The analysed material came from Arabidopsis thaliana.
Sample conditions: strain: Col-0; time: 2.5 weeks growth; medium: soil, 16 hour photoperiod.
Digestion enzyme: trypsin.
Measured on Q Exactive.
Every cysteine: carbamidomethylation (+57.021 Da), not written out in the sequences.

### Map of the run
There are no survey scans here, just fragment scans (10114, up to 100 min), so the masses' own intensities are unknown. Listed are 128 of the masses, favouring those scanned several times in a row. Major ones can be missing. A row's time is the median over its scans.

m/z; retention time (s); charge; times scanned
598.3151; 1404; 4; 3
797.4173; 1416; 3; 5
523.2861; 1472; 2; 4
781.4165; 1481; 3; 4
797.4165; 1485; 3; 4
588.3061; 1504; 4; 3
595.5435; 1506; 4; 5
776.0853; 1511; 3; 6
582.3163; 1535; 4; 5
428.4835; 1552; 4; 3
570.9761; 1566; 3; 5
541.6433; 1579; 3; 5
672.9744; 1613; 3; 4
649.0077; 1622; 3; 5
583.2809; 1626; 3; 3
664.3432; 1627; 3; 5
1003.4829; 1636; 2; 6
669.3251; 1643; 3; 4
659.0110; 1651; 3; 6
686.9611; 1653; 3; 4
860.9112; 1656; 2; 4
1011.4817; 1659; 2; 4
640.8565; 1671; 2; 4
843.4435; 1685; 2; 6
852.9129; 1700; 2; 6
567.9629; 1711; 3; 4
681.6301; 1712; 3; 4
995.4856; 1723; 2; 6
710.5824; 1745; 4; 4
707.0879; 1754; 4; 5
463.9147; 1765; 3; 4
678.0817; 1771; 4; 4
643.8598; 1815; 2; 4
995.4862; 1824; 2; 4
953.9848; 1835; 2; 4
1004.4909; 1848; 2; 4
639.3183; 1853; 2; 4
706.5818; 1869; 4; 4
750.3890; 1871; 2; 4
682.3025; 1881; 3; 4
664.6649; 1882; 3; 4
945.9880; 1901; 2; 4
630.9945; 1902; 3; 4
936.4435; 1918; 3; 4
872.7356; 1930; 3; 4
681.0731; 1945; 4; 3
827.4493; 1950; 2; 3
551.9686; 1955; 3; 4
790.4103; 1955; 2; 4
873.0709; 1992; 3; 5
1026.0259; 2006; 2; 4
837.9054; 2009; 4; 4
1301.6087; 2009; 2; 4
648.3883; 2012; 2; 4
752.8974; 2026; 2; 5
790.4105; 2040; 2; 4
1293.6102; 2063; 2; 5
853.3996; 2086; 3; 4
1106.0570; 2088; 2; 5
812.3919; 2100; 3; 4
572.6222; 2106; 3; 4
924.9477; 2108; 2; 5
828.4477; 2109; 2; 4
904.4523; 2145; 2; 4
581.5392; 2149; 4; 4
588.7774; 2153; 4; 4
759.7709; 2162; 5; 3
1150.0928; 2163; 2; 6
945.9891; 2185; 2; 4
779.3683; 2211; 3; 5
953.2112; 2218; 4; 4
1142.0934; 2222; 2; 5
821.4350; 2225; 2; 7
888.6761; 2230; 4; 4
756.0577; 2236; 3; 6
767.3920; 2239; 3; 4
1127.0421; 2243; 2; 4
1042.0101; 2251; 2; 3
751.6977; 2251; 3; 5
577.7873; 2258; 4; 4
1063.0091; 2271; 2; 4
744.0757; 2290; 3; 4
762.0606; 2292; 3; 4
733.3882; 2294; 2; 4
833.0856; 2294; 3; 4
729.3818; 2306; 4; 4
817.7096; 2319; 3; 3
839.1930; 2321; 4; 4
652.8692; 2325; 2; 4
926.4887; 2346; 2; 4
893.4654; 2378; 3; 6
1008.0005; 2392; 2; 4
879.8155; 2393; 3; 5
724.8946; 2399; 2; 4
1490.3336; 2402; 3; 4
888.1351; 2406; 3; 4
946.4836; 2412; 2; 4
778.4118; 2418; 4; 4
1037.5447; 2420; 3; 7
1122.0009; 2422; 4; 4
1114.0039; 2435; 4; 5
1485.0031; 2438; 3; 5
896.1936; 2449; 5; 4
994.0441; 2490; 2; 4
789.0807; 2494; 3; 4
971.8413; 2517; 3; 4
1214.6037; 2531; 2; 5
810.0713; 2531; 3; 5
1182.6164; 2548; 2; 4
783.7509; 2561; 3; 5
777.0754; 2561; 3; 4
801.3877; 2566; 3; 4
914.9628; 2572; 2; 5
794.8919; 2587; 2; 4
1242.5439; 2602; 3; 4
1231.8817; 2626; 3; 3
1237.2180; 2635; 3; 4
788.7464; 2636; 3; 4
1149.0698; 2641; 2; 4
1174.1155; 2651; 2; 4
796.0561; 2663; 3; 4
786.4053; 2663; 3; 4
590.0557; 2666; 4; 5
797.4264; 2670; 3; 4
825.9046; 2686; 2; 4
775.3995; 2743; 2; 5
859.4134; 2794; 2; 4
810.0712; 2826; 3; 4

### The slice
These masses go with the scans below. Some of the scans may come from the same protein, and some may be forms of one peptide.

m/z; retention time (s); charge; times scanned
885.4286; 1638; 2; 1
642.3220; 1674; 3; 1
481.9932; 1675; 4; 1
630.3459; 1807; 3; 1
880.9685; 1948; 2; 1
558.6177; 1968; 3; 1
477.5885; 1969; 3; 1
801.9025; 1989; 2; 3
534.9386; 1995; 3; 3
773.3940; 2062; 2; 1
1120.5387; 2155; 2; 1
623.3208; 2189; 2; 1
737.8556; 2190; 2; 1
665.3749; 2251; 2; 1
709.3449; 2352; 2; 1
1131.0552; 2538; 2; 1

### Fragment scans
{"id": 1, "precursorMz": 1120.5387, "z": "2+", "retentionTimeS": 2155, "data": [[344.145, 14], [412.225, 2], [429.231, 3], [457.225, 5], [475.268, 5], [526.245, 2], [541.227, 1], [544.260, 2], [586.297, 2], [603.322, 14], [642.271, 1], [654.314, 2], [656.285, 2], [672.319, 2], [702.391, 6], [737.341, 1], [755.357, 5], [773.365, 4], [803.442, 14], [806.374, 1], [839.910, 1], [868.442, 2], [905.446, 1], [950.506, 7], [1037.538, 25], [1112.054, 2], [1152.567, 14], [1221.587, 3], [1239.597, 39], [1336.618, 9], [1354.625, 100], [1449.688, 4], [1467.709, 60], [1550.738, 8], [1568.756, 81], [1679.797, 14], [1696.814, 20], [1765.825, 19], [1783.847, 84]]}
Top hit: VDEISQTIDSDSFTVQNSVR (99%)
Source protein: Probable plastid-lipid-associated protein 1, chloroplastic (PAP1, O81439)
Identified fragments: b3 (344.145), a4 (429.231), b4 (457.225), y4 (475.268), b5-H2O (526.245), b5 (544.260), y5-NH3 (586.297), y5 (603.322), b6-H2O (654.314), b6 (672.319), y6 (702.391), b7-H2O (755.357), b7 (773.365), y7 (803.442), y15-H2O^2 (839.910), b8-H2O (868.442), y8 (950.506), y9 (1037.538), y10 (1152.567), y11-H2O (1221.587), y11 (1239.597), y12-H2O (1336.618), y12 (1354.625), y13-H2O (1449.688), y13 (1467.709), y14-H2O (1550.738), y14 (1568.756), y15-NH3 (1679.797), y15 (1696.814), b16 (1765.825), y16 (1783.847)

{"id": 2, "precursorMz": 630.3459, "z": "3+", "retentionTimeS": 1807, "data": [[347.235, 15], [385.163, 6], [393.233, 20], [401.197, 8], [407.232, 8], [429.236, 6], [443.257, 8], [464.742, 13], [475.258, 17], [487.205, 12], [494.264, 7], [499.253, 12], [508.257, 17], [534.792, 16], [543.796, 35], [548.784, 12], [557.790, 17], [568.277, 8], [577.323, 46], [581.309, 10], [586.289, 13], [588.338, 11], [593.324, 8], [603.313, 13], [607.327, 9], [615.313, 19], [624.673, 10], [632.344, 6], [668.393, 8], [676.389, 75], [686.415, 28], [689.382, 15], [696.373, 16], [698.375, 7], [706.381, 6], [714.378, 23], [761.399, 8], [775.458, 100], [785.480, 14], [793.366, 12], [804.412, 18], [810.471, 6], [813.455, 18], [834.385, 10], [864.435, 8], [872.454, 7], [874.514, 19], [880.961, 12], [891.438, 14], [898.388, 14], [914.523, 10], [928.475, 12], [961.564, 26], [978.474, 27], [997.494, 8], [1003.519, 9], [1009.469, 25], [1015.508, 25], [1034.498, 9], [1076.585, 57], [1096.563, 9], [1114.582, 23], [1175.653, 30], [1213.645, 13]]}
Top hit: KNEDKVVDSVVVTELSK (99%)
Source protein: CDGSH iron-sulfur domain-containing protein NEET (NEET, Q9FLI7)
Identified fragments: y3 (347.235), b7^2 (407.232), int(VVTE) (429.236), b8^2 (464.742), b4 (487.205), b9-H2O^2 (499.253), b9^2 (508.257), b10-H2O^2 (548.784), b10^2 (557.790), y5 (577.323), y11^2 (588.338), b11^2 (607.327), b5 (615.313), precursor-NH3^3 (624.673), y6 (676.389), b6-H2O (696.373), b13-H2O^2 (698.375), b6 (714.378), y7 (775.458), b7 (813.455), y16-NH3^2 (872.454), y8 (874.514), y16^2 (880.961), b8 (928.475), y9 (961.564), b9-H2O (997.494), b9 (1015.508), y10 (1076.585), b10-H2O (1096.563), b10 (1114.582), y11 (1175.653), b11 (1213.645)
Likely co-fragmented peptide: KTITLEVESSDTIDNVK (3+, m/z 631.33): y6 (689.382), b7 (785.480), y7 (804.412), y8 (891.438), b8 (914.523), y9 (978.474)

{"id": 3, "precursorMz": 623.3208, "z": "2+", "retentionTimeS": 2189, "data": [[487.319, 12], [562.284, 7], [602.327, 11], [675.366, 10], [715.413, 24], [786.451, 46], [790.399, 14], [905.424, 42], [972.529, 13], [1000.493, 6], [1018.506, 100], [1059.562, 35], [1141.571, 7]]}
Top hit: NILDDLNEATK (99%)
Source protein: Protein COLD-REGULATED 15A, chloroplastic (COR15A, Q42512) (or a close relative)
Identified fragments: y5 (562.284), y6 (675.366), y7 (790.399), y8 (905.424), y9-H2O (1000.493), y9 (1018.506)

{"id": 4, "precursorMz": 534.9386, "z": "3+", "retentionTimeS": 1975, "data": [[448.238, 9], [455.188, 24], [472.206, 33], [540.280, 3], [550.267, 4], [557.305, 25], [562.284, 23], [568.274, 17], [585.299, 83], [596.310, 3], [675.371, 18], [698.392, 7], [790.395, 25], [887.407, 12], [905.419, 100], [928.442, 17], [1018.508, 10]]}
Against scan 3, this peptide measures about 357.17 Da heavier. The peaks in common include scan 3's y5, y6, y7, y8 and y9.
Top hit: KGDGNILDDLNEATK (99%)
Source protein: Protein COLD-REGULATED 15A, chloroplastic (COR15A, Q42512)
Identified fragments: y4 (448.238), b5-NH3 (455.188), b5 (472.206), a6 (557.305), y5 (562.284), b6-NH3 (568.274), b6 (585.299), y6 (675.371), b7 (698.392), y7 (790.395), y8-H2O (887.407), y8 (905.419), b9 (928.442), y9 (1018.508)

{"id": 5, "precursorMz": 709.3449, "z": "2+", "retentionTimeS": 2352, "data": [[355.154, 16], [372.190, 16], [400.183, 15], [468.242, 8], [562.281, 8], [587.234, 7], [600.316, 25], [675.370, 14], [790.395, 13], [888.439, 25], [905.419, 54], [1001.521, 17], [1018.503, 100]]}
Against scan 3, this peptide measures about 172.05 Da heavier. The peaks in common include scan 3's y5, y6, y7, y8 and y9.
Top hit: DGNILDDLNEATK (90%)
Source protein: Protein COLD-REGULATED 15A, chloroplastic (COR15A, Q42512) (or a close relative)
Identified fragments: a4 (372.190), b4 (400.183), y5 (562.281), y6 (675.370), y7 (790.395), y8 (905.419), y9 (1018.503)

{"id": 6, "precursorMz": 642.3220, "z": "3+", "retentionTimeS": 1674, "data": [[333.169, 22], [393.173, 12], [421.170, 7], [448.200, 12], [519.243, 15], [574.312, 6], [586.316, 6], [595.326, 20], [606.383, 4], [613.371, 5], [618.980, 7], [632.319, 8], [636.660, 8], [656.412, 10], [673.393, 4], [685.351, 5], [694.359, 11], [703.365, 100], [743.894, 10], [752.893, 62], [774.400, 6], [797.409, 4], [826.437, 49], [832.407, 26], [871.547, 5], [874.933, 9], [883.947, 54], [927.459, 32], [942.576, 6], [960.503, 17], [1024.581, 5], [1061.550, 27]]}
Top hit: ASDFVTDKTKEALADGEK (99%)
Source protein: Protein COLD-REGULATED 15A, chloroplastic (COR15A, Q42512) (or a close relative)
Identified fragments: b4 (421.170), y4 (448.200), y5 (519.243), y11-H2O^2 (586.316), y11^2 (595.326), y6 (632.319), y7-H2O (685.351), y13-H2O^2 (694.359), y7 (703.365), y14-H2O^2 (743.894), y14^2 (752.893), y15^2 (826.437), y8 (832.407), y16-H2O^2 (874.933), y16^2 (883.947), y17^2 (927.459), y9 (960.503), y10 (1061.550)

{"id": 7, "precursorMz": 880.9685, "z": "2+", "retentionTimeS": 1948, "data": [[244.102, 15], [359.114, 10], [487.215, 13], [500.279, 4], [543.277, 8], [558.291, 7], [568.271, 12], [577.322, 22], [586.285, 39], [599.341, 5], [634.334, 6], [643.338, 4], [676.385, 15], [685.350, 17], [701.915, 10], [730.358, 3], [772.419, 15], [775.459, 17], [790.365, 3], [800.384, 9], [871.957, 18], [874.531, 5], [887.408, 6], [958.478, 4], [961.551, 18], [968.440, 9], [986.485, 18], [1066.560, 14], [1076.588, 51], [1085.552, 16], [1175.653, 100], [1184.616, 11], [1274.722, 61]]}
Compared with scan 2, the neutral mass is about 128.09 Da lighter. Recurring here: that scan's y5, y6, y7, y8, y9, y10 and y11. Moved by the same mass: scan 2's b4 to 359.114 (b3 here), b5 to 487.215 (b4 here), b6 to 586.285 (b5 here), b7 to 685.350 (b6 here), b8 to 800.384 (b7 here).
Top hit: NEDKVVDSVVVTELSK (99%)
Source protein: CDGSH iron-sulfur domain-containing protein NEET (NEET, Q9FLI7)
Identified fragments: b3 (359.114), b4 (487.215), b10^2 (543.277), a5 (558.291), b5-H2O (568.271), y5 (577.322), b5 (586.285), b12-H2O^2 (634.334), b12^2 (643.338), y6 (676.385), b6 (685.350), y13^2 (701.915), y7 (775.459), b7 (800.384), precursor-H2O^2 (871.957), y8 (874.531), b8 (887.408), y9 (961.551), b9 (986.485), y10 (1076.588), b10 (1085.552), y11 (1175.653), b11 (1184.616), y12 (1274.722)

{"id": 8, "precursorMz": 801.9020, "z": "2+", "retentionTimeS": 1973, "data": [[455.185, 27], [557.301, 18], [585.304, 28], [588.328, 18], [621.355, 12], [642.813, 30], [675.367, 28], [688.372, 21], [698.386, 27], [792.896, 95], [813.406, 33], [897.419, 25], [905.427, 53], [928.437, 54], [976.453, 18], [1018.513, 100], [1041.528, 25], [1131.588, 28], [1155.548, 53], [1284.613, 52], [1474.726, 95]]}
Same neutral mass as scan 4, at another charge and at about the same time. Shared peaks include scan 4's b6, b7, b9, y6, y8 and y9.
Top hit: KGDGNILDDLNEATK (99%)
Source protein: Protein COLD-REGULATED 15A, chloroplastic (COR15A, Q42512)
Identified fragments: b5-NH3 (455.185), y10-H2O^2 (557.301), b6 (585.304), b12^2 (642.813), y6 (675.367), b7 (698.386), precursor-H2O^2 (792.896), b8 (813.406), y8 (905.427), b9 (928.437), y9 (1018.513), b10 (1041.528), y10 (1131.588), b11 (1155.548), b12 (1284.613), y14 (1474.726)

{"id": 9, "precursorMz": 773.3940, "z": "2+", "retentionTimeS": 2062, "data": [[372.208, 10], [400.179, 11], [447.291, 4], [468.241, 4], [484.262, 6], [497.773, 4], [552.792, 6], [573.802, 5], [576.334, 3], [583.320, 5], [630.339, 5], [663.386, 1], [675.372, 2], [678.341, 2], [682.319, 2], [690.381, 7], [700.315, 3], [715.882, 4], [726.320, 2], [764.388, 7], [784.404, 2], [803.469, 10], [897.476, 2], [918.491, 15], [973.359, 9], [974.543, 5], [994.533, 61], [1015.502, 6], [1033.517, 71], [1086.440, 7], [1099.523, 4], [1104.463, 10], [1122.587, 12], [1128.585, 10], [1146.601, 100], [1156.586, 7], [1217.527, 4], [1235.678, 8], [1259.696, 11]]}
Relative to scan 5, the neutral mass is about 128.10 Da heavier. Shared peaks include that scan's b4. Shifted by that mass: that scan's y5 to 690.381 (y6 here), y6 to 803.469 (y7 here), y7 to 918.491 (y8 here), y8 to 1033.517 (y9 here), y9 to 1146.601 (y10 here).
Top hit: DGNILDDLNEATKK (99%)
Source protein: Protein COLD-REGULATED 15A, chloroplastic (COR15A, Q42512) (or a close relative)
Identified fragments: b4 (400.179), y4 (447.291), y10^2 (573.802), y5 (576.334), y11^2 (630.339), y6 (690.381), y13^2 (715.882), precursor-H2O^2 (764.388), y7 (803.469), y8 (918.491), y9-H2O (1015.502), y9 (1033.517), y10-H2O (1128.585), y10 (1146.601), y11 (1259.696)

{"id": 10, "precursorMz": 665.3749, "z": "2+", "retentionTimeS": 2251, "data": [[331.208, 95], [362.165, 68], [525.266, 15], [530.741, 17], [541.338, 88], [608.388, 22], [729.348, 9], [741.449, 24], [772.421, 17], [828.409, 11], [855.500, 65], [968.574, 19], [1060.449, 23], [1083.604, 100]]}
Top hit: VFDINSLPLPSK (90%)
Source protein: LS1-like protein (T18N14.40, Q9SCU2)
Identified fragments: b3 (362.165), y5 (541.338), y7 (741.449), y8 (855.500), y9 (968.574), y10 (1083.604)

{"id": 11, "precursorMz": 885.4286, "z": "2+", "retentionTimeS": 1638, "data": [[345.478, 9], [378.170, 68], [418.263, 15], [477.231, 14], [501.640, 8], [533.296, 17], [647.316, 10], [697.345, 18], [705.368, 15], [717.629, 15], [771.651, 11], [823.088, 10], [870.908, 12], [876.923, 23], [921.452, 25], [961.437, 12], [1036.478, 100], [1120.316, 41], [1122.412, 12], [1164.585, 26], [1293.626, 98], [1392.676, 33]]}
Top hit: DYVVEKN(+0.98)SETADTLGK (98%)
Source protein: Protein COLD-REGULATED 15A, chloroplastic (COR15A, Q42512)
Identified fragments: b3 (378.170), y4 (418.263), b4 (477.231), y5 (533.296), y12^2 (647.316), y7 (705.368), precursor-NH3^2 (876.923), y9 (921.452), y10 (1036.478), y11 (1164.585), y12 (1293.626), y13 (1392.676)

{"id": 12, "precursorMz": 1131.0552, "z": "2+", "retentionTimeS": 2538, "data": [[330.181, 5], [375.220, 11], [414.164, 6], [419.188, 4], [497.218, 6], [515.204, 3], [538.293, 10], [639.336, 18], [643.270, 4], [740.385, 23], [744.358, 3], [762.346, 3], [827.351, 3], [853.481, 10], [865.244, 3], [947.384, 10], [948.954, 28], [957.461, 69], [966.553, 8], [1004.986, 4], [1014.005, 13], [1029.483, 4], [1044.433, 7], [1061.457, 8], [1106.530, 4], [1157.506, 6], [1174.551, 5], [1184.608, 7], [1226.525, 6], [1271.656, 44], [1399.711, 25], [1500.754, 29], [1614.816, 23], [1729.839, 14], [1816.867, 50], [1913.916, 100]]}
Top hit: FSLPSDNTQSW(+31.99)LLTTYLDK (90%)
Source protein: Probable plastid-lipid-associated protein 1, chloroplastic (PAP1, O81439)
Identified fragments: b3-H2O (330.181), y3 (375.220), int(PSDN) (414.164), y4 (538.293), y5 (639.336), int(PSDNTQ) (643.270), y6 (740.385), y16-NH3^2 (948.954), y16^2 (957.461), y8 (966.553), y17^2 (1014.005), y10 (1271.656), y11 (1399.711), y12 (1500.754), y13 (1614.816), y14 (1729.839), y15 (1816.867), y16 (1913.916)

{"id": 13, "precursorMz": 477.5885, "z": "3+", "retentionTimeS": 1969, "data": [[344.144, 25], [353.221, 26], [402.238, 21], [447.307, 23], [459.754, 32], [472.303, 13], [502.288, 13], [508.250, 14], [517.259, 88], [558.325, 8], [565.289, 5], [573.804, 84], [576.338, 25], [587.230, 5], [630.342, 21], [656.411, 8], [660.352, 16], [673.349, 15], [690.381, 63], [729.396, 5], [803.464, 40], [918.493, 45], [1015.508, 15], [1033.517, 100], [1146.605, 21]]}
Relative to scan 9, the neutral mass is about 115.03 Da lighter. Recurring here: scan 9's y5, y6, y7, y8, y9, y10, y10^2 and y11^2.
Top hit: GNILDDLNEATKK (99%)
Source protein: Protein COLD-REGULATED 15A, chloroplastic (COR15A, Q42512) (or a close relative)
Identified fragments: int(LDD) (344.144), y7^2 (402.238), y8^2 (459.754), y9-H2O^2 (508.250), y9^2 (517.259), y5-H2O (558.325), y10-NH3^2 (565.289), y10^2 (573.804), y5 (576.338), y11^2 (630.342), y6-NH3 (673.349), y6 (690.381), y7 (803.464), y8 (918.493), y9-H2O (1015.508), y9 (1033.517), y10 (1146.605)

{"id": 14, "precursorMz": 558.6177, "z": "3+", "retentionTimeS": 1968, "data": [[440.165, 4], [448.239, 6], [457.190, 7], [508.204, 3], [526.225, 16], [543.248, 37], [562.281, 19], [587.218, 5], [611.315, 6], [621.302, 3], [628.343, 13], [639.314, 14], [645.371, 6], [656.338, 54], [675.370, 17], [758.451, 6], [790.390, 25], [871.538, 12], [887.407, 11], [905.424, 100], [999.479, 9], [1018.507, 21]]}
Relative to scan 4, the neutral mass is about 71.04 Da heavier. The peaks in common include that scan's y4, y5, y6, y7, y8 and y9. Moved by the same mass: that scan's b5 to 543.248 (b6 here), b6 to 656.338 (b7 here), b9 to 999.479 (b10 here).
Top hit: AKGDGNILDDLNEATK (90%)
Source protein: Protein COLD-REGULATED 15A, chloroplastic (COR15A, Q42512)
Identified fragments: y4 (448.239), b6-NH3 (526.225), b6 (543.248), y5 (562.281), a7 (628.343), b7-NH3 (639.314), b7 (656.338), y6 (675.370), y7 (790.390), y8-H2O (887.407), y8 (905.424), b10 (999.479), y9 (1018.507)

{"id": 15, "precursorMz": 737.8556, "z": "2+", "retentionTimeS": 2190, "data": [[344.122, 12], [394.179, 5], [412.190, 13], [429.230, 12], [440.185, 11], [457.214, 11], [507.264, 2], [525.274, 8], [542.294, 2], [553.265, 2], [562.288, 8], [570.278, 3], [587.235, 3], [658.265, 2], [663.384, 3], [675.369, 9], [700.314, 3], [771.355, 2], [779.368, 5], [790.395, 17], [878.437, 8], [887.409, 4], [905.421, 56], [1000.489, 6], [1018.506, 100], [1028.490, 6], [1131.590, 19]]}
Compared with scan 5, the neutral mass is about 57.02 Da heavier. The peaks in common include that scan's y5, y6, y7, y8 and y9.
Top hit: GDGNILDDLNEATK (90%)
Source protein: Protein COLD-REGULATED 15A, chloroplastic (COR15A, Q42512)
Identified fragments: b4 (344.122), b6-NH3 (553.265), y5 (562.288), y6 (675.369), y7 (790.395), y8-H2O (887.409), y8 (905.421), y9-H2O (1000.489), y9 (1018.506), y10 (1131.590)

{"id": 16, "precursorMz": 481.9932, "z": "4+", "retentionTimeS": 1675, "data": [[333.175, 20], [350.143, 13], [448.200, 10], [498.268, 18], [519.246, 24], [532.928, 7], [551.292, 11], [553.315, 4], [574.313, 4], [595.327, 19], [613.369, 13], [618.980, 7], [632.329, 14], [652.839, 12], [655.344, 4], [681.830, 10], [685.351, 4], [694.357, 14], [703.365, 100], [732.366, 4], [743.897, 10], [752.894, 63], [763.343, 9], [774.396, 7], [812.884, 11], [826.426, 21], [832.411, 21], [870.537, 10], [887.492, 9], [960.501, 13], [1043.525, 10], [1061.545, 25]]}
Same neutral mass as scan 6, in a different charge state and at about the same time. Shared peaks include that scan's y6, y7, y8, y9, y10, y11^2, y14^2 and y15^2.
Top hit: ASDFVTDKTKEALADGEK (99%)
Source protein: Protein COLD-REGULATED 15A, chloroplastic (COR15A, Q42512) (or a close relative)
Identified fragments: y3 (333.175), y4 (448.200), y5 (519.246), y15^3 (551.292), y11^2 (595.327), y6 (632.329), y12^2 (652.839), y7-H2O (685.351), y13-H2O^2 (694.357), y7 (703.365), y14-H2O^2 (743.897), y14^2 (752.894), y15^2 (826.426), y8 (832.411), y9 (960.501), y10-H2O (1043.525), y10 (1061.545)

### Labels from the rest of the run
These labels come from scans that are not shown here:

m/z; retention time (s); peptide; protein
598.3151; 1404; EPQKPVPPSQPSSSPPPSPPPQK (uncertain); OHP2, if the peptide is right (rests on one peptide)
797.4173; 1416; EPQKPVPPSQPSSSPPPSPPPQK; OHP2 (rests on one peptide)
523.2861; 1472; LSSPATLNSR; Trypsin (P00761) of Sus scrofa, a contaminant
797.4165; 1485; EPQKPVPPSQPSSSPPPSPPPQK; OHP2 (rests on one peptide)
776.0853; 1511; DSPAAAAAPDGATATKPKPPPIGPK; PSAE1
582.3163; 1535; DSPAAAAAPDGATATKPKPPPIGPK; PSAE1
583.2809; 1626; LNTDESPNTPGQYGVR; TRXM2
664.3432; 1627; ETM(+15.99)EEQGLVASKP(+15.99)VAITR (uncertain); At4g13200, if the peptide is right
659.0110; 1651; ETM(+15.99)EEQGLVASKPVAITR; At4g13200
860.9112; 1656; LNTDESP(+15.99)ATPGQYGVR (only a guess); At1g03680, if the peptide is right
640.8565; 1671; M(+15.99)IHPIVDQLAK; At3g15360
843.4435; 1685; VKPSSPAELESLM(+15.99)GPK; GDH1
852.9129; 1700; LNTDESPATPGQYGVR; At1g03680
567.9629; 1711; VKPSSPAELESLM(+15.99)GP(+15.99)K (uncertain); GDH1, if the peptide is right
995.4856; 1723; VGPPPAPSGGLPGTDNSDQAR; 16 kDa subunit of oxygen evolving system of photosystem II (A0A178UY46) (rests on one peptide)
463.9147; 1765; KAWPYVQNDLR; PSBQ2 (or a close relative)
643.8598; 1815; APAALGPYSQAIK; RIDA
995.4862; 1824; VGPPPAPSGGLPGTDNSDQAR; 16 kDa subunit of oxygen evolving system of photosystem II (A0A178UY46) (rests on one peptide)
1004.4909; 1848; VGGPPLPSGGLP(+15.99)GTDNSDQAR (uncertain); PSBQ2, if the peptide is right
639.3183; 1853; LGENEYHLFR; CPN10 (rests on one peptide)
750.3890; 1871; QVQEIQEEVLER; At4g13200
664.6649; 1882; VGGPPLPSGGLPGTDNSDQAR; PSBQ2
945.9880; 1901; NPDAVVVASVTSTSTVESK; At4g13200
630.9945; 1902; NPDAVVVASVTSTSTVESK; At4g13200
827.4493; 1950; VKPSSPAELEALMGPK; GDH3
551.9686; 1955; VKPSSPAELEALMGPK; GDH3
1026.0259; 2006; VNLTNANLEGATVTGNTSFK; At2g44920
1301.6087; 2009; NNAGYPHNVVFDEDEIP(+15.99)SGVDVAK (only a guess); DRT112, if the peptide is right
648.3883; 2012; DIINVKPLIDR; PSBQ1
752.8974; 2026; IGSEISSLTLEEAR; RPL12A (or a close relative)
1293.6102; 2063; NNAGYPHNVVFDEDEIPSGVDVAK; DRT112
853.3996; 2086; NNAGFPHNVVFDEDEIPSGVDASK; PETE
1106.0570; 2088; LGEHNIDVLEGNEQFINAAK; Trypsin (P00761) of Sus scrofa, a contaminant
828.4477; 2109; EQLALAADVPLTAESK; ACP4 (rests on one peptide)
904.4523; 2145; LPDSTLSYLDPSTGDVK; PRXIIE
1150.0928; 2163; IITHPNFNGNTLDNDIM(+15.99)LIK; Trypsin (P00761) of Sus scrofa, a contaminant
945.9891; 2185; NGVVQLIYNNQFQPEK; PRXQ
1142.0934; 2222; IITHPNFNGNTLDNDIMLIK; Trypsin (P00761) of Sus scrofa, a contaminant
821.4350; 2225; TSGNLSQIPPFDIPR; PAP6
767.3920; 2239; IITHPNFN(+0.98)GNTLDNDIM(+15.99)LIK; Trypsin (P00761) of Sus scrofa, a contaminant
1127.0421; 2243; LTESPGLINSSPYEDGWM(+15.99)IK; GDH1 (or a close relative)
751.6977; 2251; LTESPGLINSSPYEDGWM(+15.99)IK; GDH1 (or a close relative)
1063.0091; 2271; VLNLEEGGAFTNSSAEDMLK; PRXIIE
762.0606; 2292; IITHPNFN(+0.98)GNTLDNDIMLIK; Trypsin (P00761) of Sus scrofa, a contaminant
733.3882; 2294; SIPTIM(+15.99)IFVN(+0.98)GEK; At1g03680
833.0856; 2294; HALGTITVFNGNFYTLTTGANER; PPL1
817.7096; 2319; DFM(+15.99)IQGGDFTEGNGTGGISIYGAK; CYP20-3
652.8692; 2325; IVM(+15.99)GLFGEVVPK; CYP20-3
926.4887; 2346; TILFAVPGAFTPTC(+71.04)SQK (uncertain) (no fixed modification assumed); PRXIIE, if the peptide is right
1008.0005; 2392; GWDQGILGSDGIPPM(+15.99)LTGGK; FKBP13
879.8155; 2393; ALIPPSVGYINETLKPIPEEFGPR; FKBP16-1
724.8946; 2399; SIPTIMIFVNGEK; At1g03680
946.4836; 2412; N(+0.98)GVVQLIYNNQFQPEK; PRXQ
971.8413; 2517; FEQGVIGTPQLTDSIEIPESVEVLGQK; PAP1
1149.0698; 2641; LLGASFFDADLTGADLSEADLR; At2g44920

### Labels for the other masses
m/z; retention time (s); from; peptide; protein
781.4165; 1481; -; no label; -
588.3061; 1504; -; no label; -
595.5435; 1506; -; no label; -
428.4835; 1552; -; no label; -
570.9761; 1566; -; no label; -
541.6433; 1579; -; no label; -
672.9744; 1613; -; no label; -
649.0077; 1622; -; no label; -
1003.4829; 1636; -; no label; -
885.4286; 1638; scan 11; DYVVEKN(+0.98)SETADTLGK; COR15A
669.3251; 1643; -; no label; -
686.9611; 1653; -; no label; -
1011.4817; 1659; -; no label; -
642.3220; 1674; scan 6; ASDFVTDKTKEALADGEK; COR15A (or a close relative)
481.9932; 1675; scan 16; ASDFVTDKTKEALADGEK; COR15A (or a close relative)
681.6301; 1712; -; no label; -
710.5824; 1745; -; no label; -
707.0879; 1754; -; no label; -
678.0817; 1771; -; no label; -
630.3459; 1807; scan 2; KNEDKVVDSVVVTELSK; NEET
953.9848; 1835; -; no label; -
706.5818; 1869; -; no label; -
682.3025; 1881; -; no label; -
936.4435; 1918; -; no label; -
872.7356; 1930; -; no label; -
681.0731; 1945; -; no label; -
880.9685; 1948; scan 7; NEDKVVDSVVVTELSK; NEET
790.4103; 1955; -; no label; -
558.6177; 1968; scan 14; AKGDGNILDDLNEATK; COR15A
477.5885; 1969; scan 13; GNILDDLNEATKK; COR15A (or a close relative)
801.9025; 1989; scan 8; KGDGNILDDLNEATK; COR15A
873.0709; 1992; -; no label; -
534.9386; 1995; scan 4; KGDGNILDDLNEATK; COR15A
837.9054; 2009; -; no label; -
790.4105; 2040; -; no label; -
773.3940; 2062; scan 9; DGNILDDLNEATKK; COR15A (or a close relative)
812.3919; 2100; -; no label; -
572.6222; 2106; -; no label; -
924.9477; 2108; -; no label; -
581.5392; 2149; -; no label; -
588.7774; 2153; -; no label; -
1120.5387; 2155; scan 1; VDEISQTIDSDSFTVQNSVR; PAP1
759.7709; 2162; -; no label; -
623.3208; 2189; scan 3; NILDDLNEATK; COR15A (or a close relative)
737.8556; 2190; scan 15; GDGNILDDLNEATK; COR15A
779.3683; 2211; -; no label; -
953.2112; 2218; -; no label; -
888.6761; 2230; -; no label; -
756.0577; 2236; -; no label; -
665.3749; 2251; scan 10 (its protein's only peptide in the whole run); VFDINSLPLPSK; T18N14.40 (rests on one peptide)
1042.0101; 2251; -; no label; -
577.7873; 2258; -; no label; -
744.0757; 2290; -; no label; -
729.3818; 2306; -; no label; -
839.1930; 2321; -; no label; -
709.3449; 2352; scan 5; DGNILDDLNEATK; COR15A (or a close relative)
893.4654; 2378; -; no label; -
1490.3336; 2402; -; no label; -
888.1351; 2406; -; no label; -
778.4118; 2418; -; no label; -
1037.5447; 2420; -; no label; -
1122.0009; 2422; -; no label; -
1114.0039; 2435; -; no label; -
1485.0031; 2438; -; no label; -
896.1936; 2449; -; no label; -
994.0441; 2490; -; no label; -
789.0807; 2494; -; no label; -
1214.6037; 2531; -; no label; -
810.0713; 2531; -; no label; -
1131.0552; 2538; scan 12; FSLPSDNTQSW(+31.99)LLTTYLDK; PAP1
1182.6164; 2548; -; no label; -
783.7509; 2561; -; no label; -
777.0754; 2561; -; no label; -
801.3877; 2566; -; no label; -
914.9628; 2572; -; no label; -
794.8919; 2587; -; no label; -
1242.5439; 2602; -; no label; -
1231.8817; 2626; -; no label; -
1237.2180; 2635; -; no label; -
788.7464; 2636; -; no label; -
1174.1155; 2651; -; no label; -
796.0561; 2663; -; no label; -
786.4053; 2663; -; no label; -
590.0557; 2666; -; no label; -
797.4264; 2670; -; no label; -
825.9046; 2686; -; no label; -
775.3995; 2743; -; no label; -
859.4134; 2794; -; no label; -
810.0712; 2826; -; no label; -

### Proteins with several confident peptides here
- Scans 1 and 12: 2 peptides of Probable plastid-lipid-associated protein 1, chloroplastic (PAP1, O81439). These scans cover residues 170-189 and 275-293 of its 318 residues.
- Scans 2 and 7: 2 peptides of CDGSH iron-sulfur domain-containing protein NEET (NEET, Q9FLI7). These scans cover residues 52-68 of its 108 residues.
- Scans 3, 4, 5, 6, 8, 9, 11, 13, 14, 15 and 16: 9 peptides of Protein COLD-REGULATED 15A, chloroplastic (COR15A, Q42512). These scans cover residues 51-85 and 88-103 of its 139 residues. 5 of the peptides could also come from a close relative.